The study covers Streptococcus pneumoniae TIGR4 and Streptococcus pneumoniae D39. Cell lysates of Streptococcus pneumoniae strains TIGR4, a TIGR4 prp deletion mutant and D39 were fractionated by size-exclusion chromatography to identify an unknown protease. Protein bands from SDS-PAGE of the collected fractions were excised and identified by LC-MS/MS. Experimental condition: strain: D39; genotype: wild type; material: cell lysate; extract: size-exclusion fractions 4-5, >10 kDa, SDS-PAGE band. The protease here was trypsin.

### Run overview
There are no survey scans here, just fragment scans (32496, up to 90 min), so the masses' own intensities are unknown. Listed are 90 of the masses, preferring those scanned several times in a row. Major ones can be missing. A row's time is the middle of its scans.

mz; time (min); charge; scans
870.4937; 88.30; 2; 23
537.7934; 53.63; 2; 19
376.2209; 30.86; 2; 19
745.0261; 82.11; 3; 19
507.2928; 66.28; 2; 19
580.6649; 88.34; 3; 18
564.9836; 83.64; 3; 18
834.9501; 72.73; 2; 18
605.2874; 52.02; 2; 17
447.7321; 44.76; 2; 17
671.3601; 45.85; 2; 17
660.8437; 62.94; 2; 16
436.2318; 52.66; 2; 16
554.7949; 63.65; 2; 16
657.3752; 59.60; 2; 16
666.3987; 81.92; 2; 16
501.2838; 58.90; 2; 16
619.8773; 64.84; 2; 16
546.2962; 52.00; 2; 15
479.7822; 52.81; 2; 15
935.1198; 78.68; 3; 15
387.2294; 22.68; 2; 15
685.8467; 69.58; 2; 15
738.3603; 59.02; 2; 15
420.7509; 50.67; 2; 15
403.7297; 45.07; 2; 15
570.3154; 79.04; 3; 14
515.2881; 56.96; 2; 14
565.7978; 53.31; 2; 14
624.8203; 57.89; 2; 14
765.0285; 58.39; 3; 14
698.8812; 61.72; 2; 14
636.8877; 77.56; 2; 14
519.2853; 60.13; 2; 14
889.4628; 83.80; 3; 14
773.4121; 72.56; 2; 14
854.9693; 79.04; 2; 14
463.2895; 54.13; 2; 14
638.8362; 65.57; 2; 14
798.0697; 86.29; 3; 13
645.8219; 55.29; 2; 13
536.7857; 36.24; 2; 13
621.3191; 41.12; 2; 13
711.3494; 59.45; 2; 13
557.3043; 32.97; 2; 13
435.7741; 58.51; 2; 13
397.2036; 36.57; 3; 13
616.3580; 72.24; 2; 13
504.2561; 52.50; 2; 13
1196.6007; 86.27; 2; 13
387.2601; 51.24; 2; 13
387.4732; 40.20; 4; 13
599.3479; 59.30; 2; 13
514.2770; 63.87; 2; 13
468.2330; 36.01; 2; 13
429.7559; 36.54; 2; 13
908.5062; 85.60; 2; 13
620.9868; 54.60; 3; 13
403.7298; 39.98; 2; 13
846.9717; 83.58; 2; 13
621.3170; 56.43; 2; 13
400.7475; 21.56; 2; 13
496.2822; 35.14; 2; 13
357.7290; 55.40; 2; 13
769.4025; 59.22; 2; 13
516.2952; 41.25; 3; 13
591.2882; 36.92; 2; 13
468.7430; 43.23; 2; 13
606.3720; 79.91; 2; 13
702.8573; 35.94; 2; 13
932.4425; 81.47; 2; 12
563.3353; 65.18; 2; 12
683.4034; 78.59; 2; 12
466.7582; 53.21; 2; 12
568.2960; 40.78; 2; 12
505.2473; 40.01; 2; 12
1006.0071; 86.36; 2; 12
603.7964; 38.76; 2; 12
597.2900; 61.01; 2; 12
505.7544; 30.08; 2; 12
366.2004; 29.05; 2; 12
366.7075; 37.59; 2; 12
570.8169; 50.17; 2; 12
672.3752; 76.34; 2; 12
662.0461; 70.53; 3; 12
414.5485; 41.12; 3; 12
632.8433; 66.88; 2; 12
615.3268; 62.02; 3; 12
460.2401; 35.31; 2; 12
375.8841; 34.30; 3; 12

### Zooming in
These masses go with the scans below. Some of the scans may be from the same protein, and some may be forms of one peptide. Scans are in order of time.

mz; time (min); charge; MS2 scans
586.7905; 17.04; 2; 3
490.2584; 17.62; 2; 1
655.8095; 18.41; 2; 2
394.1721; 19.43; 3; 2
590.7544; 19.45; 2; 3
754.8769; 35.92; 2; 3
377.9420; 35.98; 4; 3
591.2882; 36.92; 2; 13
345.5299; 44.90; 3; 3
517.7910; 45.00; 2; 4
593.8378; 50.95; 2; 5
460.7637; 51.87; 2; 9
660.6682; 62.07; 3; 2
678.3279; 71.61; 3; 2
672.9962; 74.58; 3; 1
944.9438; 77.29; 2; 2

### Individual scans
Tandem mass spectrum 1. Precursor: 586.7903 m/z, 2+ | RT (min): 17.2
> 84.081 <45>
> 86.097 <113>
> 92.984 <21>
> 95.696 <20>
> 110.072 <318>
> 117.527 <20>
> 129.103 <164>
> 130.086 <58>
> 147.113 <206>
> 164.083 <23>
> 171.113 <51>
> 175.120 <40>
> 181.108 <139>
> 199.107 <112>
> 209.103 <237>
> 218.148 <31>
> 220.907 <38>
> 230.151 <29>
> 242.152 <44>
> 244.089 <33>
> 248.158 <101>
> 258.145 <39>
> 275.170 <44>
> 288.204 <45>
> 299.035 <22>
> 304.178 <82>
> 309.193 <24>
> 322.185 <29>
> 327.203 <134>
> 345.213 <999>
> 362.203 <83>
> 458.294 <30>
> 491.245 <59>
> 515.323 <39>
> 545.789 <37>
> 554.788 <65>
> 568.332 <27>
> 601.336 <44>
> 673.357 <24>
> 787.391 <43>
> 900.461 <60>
Best match: HAINM[Oxidation]VESGAK (prob. 99%)
From: Polyribonucleotide nucleotidyltransferase (pnp, Q97S28)
Fragment ions:
| m/z | ion |
|---|---|
| 110.072 | immonium H |
| 209.103 | b2 |
| 147.113 | y1 |
| 129.103 | y1-H2O |
| 181.108 | a2 |
| 86.097 | immonium L/I |
| 362.203 | y4 |
| 304.178 | b3-H2O |
| 554.788 | prec-CH4SO++ |
| 491.245 | y5 |
| 130.086 | y1-NH3 |
| 84.081 | immonium K-NH3 |
| 275.170 | y3 |
| 787.391 | y8-CH4SO |
| 258.145 | y3-NH3 |
| 218.148 | y2 |
| 322.185 | b3 |

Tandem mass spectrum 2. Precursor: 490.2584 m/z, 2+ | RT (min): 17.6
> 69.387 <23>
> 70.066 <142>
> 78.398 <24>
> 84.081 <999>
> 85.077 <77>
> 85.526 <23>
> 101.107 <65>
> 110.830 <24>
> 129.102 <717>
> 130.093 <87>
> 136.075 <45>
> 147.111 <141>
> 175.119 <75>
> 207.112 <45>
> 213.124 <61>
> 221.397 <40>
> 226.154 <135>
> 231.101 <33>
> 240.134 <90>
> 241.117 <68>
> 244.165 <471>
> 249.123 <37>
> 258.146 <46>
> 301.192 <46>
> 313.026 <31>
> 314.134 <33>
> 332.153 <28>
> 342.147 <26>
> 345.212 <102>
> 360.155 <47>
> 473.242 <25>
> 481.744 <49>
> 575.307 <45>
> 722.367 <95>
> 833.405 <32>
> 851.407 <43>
Best match: KEFTETPK (prob. 99%)
From: a variant or close relative of Polyribonucleotide nucleotidyltransferase (pnp, Q97S28)
Fragment ions:
| m/z | ion |
|---|---|
| 84.081 | immonium K-NH3 |
| 129.102 | y1-H2O |
| 244.165 | y2 |
| 70.066 | immonium P |
| 147.111 | y1 |
| 226.154 | y2-H2O |
| 345.212 | y3 |
| 722.367 | y6 |
| 240.134 | b2-H2O |
| 241.117 | b2-NH3 |
| 101.107 | a1 |
| 481.744 | prec-NH3++ |
| 258.146 | b2 |
| 575.307 | y5 |
| 851.407 | y7 |
| 833.405 | b7 |

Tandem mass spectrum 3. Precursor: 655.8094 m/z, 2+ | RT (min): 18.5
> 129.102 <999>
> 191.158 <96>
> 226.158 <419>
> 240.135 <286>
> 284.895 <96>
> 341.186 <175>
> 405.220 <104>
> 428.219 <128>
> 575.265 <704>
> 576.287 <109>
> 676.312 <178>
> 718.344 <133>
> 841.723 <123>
Best match: KEFTETPKDSE (prob. 90%)
From: a variant or close relative of Polyribonucleotide nucleotidyltransferase (pnp, Q97S28)
Fragment ions:
| m/z | ion |
|---|---|
| 575.265 | y5 |
| 240.135 | b2-H2O |
| 676.312 | y6 |
| 718.344 | b6-H2O |
| 405.220 | b3 |

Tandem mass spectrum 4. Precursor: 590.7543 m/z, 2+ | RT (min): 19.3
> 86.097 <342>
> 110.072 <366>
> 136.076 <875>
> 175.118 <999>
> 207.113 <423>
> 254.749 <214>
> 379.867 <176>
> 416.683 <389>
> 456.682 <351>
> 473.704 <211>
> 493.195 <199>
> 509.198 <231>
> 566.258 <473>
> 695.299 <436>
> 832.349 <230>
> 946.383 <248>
Best match: YANHEEFDR (prob. 99%)
From: a variant or close relative of Polyribonucleotide nucleotidyltransferase (pnp, Q97S28)
Fragment ions:
| m/z | ion |
|---|---|
| 175.118 | y1 |
| 136.076 | immonium Y |
| 566.258 | y4 |
| 695.299 | y5 |
| 207.113 | a2 |
| 416.683 | y6++ |
| 110.072 | immonium H |
| 832.349 | y6 |
| 473.704 | y7++ |

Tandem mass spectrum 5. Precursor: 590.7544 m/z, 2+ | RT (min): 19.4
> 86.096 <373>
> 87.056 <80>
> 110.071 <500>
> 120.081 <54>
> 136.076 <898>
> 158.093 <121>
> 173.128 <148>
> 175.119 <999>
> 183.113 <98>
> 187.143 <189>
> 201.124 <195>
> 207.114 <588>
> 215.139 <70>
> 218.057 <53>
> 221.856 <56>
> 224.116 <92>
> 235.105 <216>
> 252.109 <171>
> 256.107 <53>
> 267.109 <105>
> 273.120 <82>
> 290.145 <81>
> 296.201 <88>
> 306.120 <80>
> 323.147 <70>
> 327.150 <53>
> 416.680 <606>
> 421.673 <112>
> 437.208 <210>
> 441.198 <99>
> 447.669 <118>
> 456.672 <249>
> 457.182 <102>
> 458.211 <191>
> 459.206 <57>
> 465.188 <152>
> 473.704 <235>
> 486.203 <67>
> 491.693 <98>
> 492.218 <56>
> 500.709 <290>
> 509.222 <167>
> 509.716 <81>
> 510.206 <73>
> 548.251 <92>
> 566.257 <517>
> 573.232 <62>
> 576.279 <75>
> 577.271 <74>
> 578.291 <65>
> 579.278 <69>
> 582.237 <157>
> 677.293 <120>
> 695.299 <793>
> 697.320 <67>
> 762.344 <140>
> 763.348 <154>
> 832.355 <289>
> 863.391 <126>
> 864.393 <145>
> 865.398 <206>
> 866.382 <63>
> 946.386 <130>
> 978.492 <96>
Same precursor as scan 4 and at about the same time. The peaks in common include that scan's y1, y4, y5, y6, y6++ and y7++.
Best match: YANHEEFDR (prob. 99%)
From: a variant or close relative of Polyribonucleotide nucleotidyltransferase (pnp, Q97S28)
Fragment ions:
| m/z | ion |
|---|---|
| 175.119 | y1 |
| 136.076 | immonium Y |
| 695.299 | y5 |
| 416.680 | y6++ |
| 207.114 | a2 |
| 566.257 | y4 |
| 110.071 | immonium H |
| 500.709 | y8-NH3++ |
| 832.355 | y6 |
| 473.704 | y7++ |
| 235.105 | b2 |
| 437.208 | y3 |
| 458.211 | a4 |
| 252.109 | int(NH) |
| 509.222 | y8++ |
| 582.237 | prec-NH3++ |
| 465.188 | y7-NH3++ |
| 946.386 | y7 |
| 158.093 | y1-NH3 |
| 677.293 | y5-H2O |
| 267.109 | int(HE) |
| 548.251 | y4-H2O |
| 273.120 | y2-NH3 |
| 290.145 | y2 |
| 87.056 | immonium N |
| 323.147 | int(ANH) |
| 486.203 | b4 |
| 120.081 | immonium F |

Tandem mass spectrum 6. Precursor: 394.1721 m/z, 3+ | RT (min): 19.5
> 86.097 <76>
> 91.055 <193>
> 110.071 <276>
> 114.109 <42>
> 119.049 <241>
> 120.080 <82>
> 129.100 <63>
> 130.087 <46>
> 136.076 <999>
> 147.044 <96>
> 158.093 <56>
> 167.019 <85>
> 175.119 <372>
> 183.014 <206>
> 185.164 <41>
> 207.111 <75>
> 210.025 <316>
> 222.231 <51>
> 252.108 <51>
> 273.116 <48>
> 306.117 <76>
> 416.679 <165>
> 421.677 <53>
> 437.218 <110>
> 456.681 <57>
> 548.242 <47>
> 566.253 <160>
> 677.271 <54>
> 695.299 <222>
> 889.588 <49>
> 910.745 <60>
Same neutral mass as scan 5, in a different charge state and at about the same time. Shared peaks include that scan's y1, y3, y4, y5 and y6++.
Best match: YANHEEFDR (prob. 99%)
From: a variant or close relative of Polyribonucleotide nucleotidyltransferase (pnp, Q97S28)
Fragment ions:
| m/z | ion |
|---|---|
| 136.076 | immonium Y |
| 175.119 | y1 |
| 110.071 | immonium H |
| 695.299 | y5 |
| 416.679 | y6++ |
| 566.253 | y4 |
| 437.218 | y3 |
| 120.080 | immonium F |
| 207.111 | a2 |
| 158.093 | y1-NH3 |
| 252.108 | int(NH) |
| 273.116 | y2-NH3 |
| 548.242 | y4-H2O |

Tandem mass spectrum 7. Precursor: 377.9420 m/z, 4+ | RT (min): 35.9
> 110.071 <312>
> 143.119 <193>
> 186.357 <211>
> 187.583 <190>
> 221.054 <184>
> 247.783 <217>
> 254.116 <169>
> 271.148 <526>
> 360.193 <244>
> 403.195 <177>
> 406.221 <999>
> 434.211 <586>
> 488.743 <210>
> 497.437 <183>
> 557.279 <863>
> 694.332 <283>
Best match: RNYVPGQHGPNNR (prob. 90%)
From: Small ribosomal subunit protein uS4 (rpsD, Q04MZ3)
Fragment ions:
| m/z | ion |
|---|---|
| 406.221 | a3 |
| 557.279 | y5 |
| 434.211 | b3 |
| 271.148 | b2 |
| 110.071 | immonium H |
| 694.332 | y6 |
| 488.743 | y9++ |
| 403.195 | y7-NH3++ |

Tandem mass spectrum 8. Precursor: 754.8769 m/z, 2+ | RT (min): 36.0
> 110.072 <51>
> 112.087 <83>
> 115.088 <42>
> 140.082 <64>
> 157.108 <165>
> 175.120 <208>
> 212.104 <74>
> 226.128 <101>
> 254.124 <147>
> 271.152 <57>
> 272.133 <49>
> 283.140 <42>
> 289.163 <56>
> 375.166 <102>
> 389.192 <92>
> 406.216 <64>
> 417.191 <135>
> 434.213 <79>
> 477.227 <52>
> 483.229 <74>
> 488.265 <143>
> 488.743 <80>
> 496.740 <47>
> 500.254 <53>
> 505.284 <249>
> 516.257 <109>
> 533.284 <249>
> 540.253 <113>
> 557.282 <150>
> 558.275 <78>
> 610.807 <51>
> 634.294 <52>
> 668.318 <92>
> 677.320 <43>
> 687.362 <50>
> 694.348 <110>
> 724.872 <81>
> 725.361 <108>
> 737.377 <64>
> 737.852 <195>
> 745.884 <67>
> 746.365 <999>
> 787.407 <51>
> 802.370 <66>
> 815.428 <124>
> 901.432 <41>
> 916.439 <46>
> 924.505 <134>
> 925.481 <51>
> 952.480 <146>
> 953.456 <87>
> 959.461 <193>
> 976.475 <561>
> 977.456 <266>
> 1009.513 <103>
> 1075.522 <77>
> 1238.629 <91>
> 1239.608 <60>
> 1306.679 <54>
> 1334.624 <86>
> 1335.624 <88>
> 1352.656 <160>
Same neutral mass as scan 7, at another charge and at about the same time. The peaks in common include that scan's b2, b3, y5, y6 and y9++.
Best match: RNYVPGQHGPNNR (prob. 99%)
From: Small ribosomal subunit protein uS4 (rpsD, Q04MZ3)
Fragment ions:
| m/z | ion |
|---|---|
| 746.365 | prec-NH3++ |
| 976.475 | y9 |
| 533.284 | b4 |
| 175.120 | y1 |
| 959.461 | y9-NH3 |
| 157.108 | y1-H2O |
| 1352.656 | y12 |
| 557.282 | y5 |
| 254.124 | b2-NH3 |
| 952.480 | b8 |
| 417.191 | b3-NH3 |
| 815.428 | b7 |
| 540.253 | y5-NH3 |
| 694.348 | y6 |
| 516.257 | b4-NH3 |
| 1009.513 | b9 |
| 668.318 | y12-NH3++ |
| 1335.624 | y12-NH3 |
| 1334.624 | b12 |
| 112.087 | immonium R-NH3 |
| 488.743 | y9++ |
| 434.213 | b3 |
| 1075.522 | y10 |
| 212.104 | int(PN) |
| 483.229 | y4-NH3 |
| 745.884 | prec-H2O++ |
| 406.216 | a3 |
| 271.152 | b2 |
| 289.163 | y2 |
| 500.254 | y4 |
| 110.072 | immonium H |
| 610.807 | b11++ |
| 687.362 | b6 |
| 272.133 | y2-NH3 |
| 496.740 | b9-NH3++ |
| 677.320 | y6-NH3 |
| 283.140 | int(PGQ) |

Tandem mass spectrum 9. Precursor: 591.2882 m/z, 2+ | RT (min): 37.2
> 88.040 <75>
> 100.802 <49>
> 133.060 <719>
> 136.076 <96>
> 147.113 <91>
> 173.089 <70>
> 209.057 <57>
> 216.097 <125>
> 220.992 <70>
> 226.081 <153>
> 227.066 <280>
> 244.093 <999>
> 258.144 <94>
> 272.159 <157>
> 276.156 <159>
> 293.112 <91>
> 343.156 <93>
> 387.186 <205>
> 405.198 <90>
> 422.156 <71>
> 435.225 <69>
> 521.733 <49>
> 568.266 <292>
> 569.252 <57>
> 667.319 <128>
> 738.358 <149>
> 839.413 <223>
Best match: DQVTAVYEEK (prob. 99%)
From: Polyribonucleotide nucleotidyltransferase (pnp, Q97S28)
Fragment ions:
| m/z | ion |
|---|---|
| 244.093 | b2 |
| 568.266 | y4 |
| 227.066 | b2-NH3 |
| 839.413 | y7 |
| 387.186 | y3-H2O |
| 276.156 | y2 |
| 272.159 | int(VTA) |
| 226.081 | b2-H2O |
| 738.358 | y6 |
| 667.319 | y5 |
| 216.097 | a2 |
| 136.076 | immonium Y |
| 258.144 | y2-H2O |
| 343.156 | b3 |
| 293.112 | int(YE) |
| 147.113 | y1 |
| 405.198 | y3 |
| 88.040 | a1 |
| 422.156 | int(YEE) |
| 435.225 | int(TAVY) |

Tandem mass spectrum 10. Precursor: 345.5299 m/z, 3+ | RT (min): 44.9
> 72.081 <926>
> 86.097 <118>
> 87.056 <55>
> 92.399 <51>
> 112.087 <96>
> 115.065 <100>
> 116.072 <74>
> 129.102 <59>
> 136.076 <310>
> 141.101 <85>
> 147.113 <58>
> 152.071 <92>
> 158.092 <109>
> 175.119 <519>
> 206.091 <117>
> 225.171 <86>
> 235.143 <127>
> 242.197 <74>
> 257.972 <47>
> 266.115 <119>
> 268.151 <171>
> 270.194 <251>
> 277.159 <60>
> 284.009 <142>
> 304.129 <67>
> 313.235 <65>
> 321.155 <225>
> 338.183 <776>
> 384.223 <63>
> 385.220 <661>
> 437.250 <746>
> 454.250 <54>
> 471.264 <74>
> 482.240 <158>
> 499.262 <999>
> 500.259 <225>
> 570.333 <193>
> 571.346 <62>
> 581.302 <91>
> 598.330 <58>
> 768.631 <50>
Best match: RLDNVVYR (prob. 99%)
From: Small ribosomal subunit protein uS4 (rpsD, Q04MZ3)
Fragment ions:
| m/z | ion |
|---|---|
| 499.262 | b4 |
| 72.081 | immonium V |
| 338.183 | y2 |
| 437.250 | y3 |
| 385.220 | b3 |
| 175.119 | y1 |
| 136.076 | immonium Y |
| 270.194 | b2 |
| 321.155 | y2-NH3 |
| 570.333 | a5 |
| 482.240 | b4-NH3 |
| 86.097 | immonium L/I |
| 158.092 | y1-NH3 |
| 112.087 | immonium R-NH3 |
| 581.302 | b5-NH3 |
| 242.197 | a2 |
| 471.264 | a4 |
| 598.330 | b5 |
| 87.056 | immonium N |

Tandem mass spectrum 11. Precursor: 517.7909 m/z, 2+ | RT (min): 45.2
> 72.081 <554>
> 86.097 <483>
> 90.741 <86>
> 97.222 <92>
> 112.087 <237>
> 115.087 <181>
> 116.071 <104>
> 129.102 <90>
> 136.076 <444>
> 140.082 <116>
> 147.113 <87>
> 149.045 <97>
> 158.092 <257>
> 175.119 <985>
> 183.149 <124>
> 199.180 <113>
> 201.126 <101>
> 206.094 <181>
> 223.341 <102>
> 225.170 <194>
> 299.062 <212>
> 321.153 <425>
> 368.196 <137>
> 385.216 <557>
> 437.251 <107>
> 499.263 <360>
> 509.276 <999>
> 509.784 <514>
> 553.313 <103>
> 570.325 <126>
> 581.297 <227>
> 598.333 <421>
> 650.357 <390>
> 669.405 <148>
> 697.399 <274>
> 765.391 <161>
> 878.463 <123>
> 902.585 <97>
The same neutral mass as scan 10, in a different charge state and at about the same time. The peaks in common include that scan's b3, b4, b5, y1 and y3.
Best match: RLDNVVYR (prob. 99%)
From: Small ribosomal subunit protein uS4 (rpsD, Q04MZ3)
Fragment ions:
| m/z | ion |
|---|---|
| 509.276 | prec-NH3++ |
| 175.119 | y1 |
| 385.216 | b3 |
| 72.081 | immonium V |
| 86.097 | immonium L/I |
| 136.076 | immonium Y |
| 321.153 | y2-NH3 |
| 598.333 | b5 |
| 650.357 | y5 |
| 499.263 | b4 |
| 697.399 | b6 |
| 158.092 | y1-NH3 |
| 112.087 | immonium R-NH3 |
| 581.297 | b5-NH3 |
| 765.391 | y6 |
| 669.405 | a6 |
| 368.196 | b3-NH3 |
| 878.463 | y7 |
| 437.251 | y3 |

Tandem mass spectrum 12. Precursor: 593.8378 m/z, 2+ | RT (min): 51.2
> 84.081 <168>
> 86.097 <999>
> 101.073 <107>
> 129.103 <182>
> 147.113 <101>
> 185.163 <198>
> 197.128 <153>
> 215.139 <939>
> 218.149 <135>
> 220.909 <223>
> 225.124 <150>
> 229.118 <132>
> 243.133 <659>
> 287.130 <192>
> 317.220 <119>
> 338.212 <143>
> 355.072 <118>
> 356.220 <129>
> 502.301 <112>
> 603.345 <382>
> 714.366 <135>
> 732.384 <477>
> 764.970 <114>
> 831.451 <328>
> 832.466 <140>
Best match: ELIVETGQVAK (prob. 99%)
From: Polyribonucleotide nucleotidyltransferase (pnp, Q97S28)
Fragment ions:
| m/z | ion |
|---|---|
| 86.097 | immonium L/I |
| 215.139 | a2 |
| 243.133 | b2 |
| 732.384 | y7 |
| 603.345 | y6 |
| 831.451 | y8 |
| 129.103 | y1-H2O |
| 84.081 | immonium K-NH3 |
| 225.124 | b2-H2O |
| 338.212 | b3-H2O |
| 714.366 | y7-H2O |
| 218.149 | y2 |
| 229.118 | int(VE) |
| 356.220 | b3 |
| 317.220 | y3 |
| 502.301 | y5 |
| 147.113 | y1 |

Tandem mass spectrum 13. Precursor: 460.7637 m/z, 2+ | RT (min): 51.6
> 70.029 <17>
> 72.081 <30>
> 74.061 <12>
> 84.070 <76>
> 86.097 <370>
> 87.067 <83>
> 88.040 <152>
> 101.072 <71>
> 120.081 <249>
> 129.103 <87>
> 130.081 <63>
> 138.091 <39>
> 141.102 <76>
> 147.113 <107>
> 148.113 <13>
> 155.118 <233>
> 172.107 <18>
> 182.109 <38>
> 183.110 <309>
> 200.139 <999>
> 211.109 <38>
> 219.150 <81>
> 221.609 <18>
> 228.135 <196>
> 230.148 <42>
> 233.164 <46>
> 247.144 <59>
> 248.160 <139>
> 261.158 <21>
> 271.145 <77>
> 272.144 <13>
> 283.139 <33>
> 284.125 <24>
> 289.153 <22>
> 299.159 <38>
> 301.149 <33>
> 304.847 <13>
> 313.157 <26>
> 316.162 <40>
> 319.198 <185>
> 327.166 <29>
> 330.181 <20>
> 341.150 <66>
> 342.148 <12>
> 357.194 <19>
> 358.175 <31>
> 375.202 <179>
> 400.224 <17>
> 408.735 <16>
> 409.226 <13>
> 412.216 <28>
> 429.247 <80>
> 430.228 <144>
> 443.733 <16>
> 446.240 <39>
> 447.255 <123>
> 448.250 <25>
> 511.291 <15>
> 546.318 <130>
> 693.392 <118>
Best match: NLFVQATK (prob. 99%)
From: Small ribosomal subunit protein uS4 (rpsD, Q04MZ3)
Fragment ions:
| m/z | ion |
|---|---|
| 200.139 | a2 |
| 86.097 | immonium L/I |
| 120.081 | immonium F |
| 228.135 | b2 |
| 319.198 | y3 |
| 375.202 | b3 |
| 430.228 | y4-NH3 |
| 248.160 | y2 |
| 546.318 | y5 |
| 447.255 | y4 |
| 693.392 | y6 |
| 147.113 | y1 |
| 129.103 | y1-H2O |
| 219.150 | int(FV-CO) |
| 429.247 | y4-H2O |
| 101.072 | immonium Q |
| 247.144 | int(FV) |
| 233.164 | int(LF-CO) |
| 230.148 | y2-H2O |
| 446.240 | int(FVQA) |
| 211.109 | b2-NH3 |
| 283.139 | int(QAT-H2O) |
| 301.149 | int(QAT) |
| 358.175 | b3-NH3 |
| 72.081 | immonium V |
| 261.158 | int(LF) |
| 357.194 | b3-H2O |
| 74.061 | immonium T |

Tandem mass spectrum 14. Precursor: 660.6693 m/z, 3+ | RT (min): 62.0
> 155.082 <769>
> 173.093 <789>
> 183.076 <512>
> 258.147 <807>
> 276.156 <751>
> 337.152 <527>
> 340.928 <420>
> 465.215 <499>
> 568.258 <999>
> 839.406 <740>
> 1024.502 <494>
Compared with scan 9, this peptide measures about 798.42 Da heavier. Recurring here: scan 9's y2, y4 and y7.
Best match: EAATQAVKDQVTAVYEEK (prob. 60%)
From: a variant or close relative of Polyribonucleotide nucleotidyltransferase (pnp, Q97S28), if the peptide is right
Fragment ions:
| m/z | ion |
|---|---|
| 568.258 | y4 |
| 258.147 | y2-H2O |
| 173.093 | a2 |
| 276.156 | y2 |
| 839.406 | y7 |
| 183.076 | b2-H2O |
| 1024.502 | b10-H2O |

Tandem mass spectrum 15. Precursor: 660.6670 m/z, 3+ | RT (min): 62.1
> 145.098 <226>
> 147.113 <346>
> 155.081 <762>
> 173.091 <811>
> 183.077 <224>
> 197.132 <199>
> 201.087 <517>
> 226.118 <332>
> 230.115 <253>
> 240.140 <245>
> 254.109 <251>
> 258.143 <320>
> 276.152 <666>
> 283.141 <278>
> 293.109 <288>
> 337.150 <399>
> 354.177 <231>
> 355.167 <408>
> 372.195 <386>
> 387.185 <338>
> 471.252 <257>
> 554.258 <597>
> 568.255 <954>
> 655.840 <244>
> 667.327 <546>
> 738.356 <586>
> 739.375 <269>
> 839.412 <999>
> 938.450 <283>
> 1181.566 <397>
Compared with scan 9, the neutral mass is about 798.42 Da heavier. Shared peaks include scan 9's y1, y2, y4, y5, y6 and y7.
Best match: EAATQAVKDQVTAVYEEK (prob. 90%)
From: a variant or close relative of Polyribonucleotide nucleotidyltransferase (pnp, Q97S28)
Fragment ions:
| m/z | ion |
|---|---|
| 839.412 | y7 |
| 568.255 | y4 |
| 173.091 | a2 |
| 276.152 | y2 |
| 554.258 | b6-H2O |
| 738.356 | y6 |
| 667.327 | y5 |
| 201.087 | b2 |
| 1181.566 | y10 |
| 147.113 | y1 |
| 387.185 | y3-H2O |
| 258.143 | y2-H2O |
| 471.252 | int(VKDQ) |
| 230.115 | int(TQ) |
| 254.109 | b3-H2O |
| 183.077 | b2-H2O |

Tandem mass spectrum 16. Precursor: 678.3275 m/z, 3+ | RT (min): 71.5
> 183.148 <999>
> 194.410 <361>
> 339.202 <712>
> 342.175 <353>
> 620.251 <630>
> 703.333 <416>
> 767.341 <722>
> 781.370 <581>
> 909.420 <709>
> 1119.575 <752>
Best match: KM[Oxidation]ATGDFFPLQVNYEEK (prob. 90%)
From: Polyribonucleotide nucleotidyltransferase (pnp, Q97S28)
Fragment ions:
| m/z | ion |
|---|---|
| 1119.575 | y9 |
| 767.341 | b7 |
| 339.202 | int(PLQ) |
| 909.420 | y7 |
| 781.370 | y6 |
| 342.175 | int(QVN) |

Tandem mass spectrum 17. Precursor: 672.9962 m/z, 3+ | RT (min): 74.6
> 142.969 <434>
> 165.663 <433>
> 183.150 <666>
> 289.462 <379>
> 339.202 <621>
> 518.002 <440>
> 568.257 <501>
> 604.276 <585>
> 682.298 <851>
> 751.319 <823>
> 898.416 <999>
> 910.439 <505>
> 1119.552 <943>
Best match: KMATGDFFPLQVNYEEK (prob. 90%)
From: Polyribonucleotide nucleotidyltransferase (pnp, Q97S28)
Fragment ions:
| m/z | ion |
|---|---|
| 898.416 | b8 |
| 1119.552 | y9 |
| 682.298 | y5 |
| 339.202 | int(PLQ) |
| 604.276 | b6 |
| 568.257 | y4 |

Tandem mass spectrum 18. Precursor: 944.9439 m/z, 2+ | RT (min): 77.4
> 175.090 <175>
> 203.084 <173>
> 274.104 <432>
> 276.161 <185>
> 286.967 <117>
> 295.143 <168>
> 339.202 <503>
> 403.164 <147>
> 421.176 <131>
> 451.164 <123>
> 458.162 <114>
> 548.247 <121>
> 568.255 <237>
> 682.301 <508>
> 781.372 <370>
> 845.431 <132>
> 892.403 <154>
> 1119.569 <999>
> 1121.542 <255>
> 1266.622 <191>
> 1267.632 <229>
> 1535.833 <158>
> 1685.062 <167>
Compared with scan 17, this peptide measures about 128.09 Da lighter. The peaks in common include that scan's y4, y5 and y9.
Best match: MATGDFFPLQVNYEEK (prob. 90%)
From: Polyribonucleotide nucleotidyltransferase (pnp, Q97S28)
Fragment ions:
| m/z | ion |
|---|---|
| 1119.569 | y9 |
| 682.301 | y5 |
| 339.202 | int(PLQ) |
| 274.104 | int(TGD) |
| 781.372 | y6 |
| 568.255 | y4 |
| 1267.632 | y10 M+1 |
| 1266.622 | y10 |
| 276.161 | y2 |
| 175.090 | a2 |
| 203.084 | b2 |
| 295.143 | int(FF) |
| 892.403 | y7-NH3 |
| 458.162 | b5-H2O |

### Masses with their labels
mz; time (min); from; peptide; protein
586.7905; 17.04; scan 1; HAINM[Oxidation]VESGAK; pnp
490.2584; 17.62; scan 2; KEFTETPK; a variant or close relative of pnp
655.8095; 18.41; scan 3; KEFTETPKDSE; a variant or close relative of pnp
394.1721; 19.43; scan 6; YANHEEFDR; a variant or close relative of pnp
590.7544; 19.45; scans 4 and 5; YANHEEFDR; a variant or close relative of pnp
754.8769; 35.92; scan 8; RNYVPGQHGPNNR; rpsD
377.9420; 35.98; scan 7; RNYVPGQHGPNNR; rpsD
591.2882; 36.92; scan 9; DQVTAVYEEK; pnp
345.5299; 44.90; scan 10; RLDNVVYR; rpsD
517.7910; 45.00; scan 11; RLDNVVYR; rpsD
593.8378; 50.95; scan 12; ELIVETGQVAK; pnp
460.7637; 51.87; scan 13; NLFVQATK; rpsD
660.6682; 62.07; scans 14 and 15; EAATQAVKDQVTAVYEEK; a variant or close relative of pnp
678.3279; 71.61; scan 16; KM[Oxidation]ATGDFFPLQVNYEEK; pnp
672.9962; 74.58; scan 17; KMATGDFFPLQVNYEEK; pnp
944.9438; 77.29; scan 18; MATGDFFPLQVNYEEK; pnp

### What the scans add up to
- Scans 1, 2, 3, 4, 5, 6, 9, 12, 15, 16, 17 and 18: 9 peptides of Polyribonucleotide nucleotidyltransferase (pnp, Q97S28) or of its close relatives. Scan 14 may belong here too.
- Scans 7, 8, 10, 11 and 13: 3 peptides of Small ribosomal subunit protein uS4 (rpsD, Q04MZ3). These scans cover residues 29-41, 70-77 and 94-101 of its 203 residues.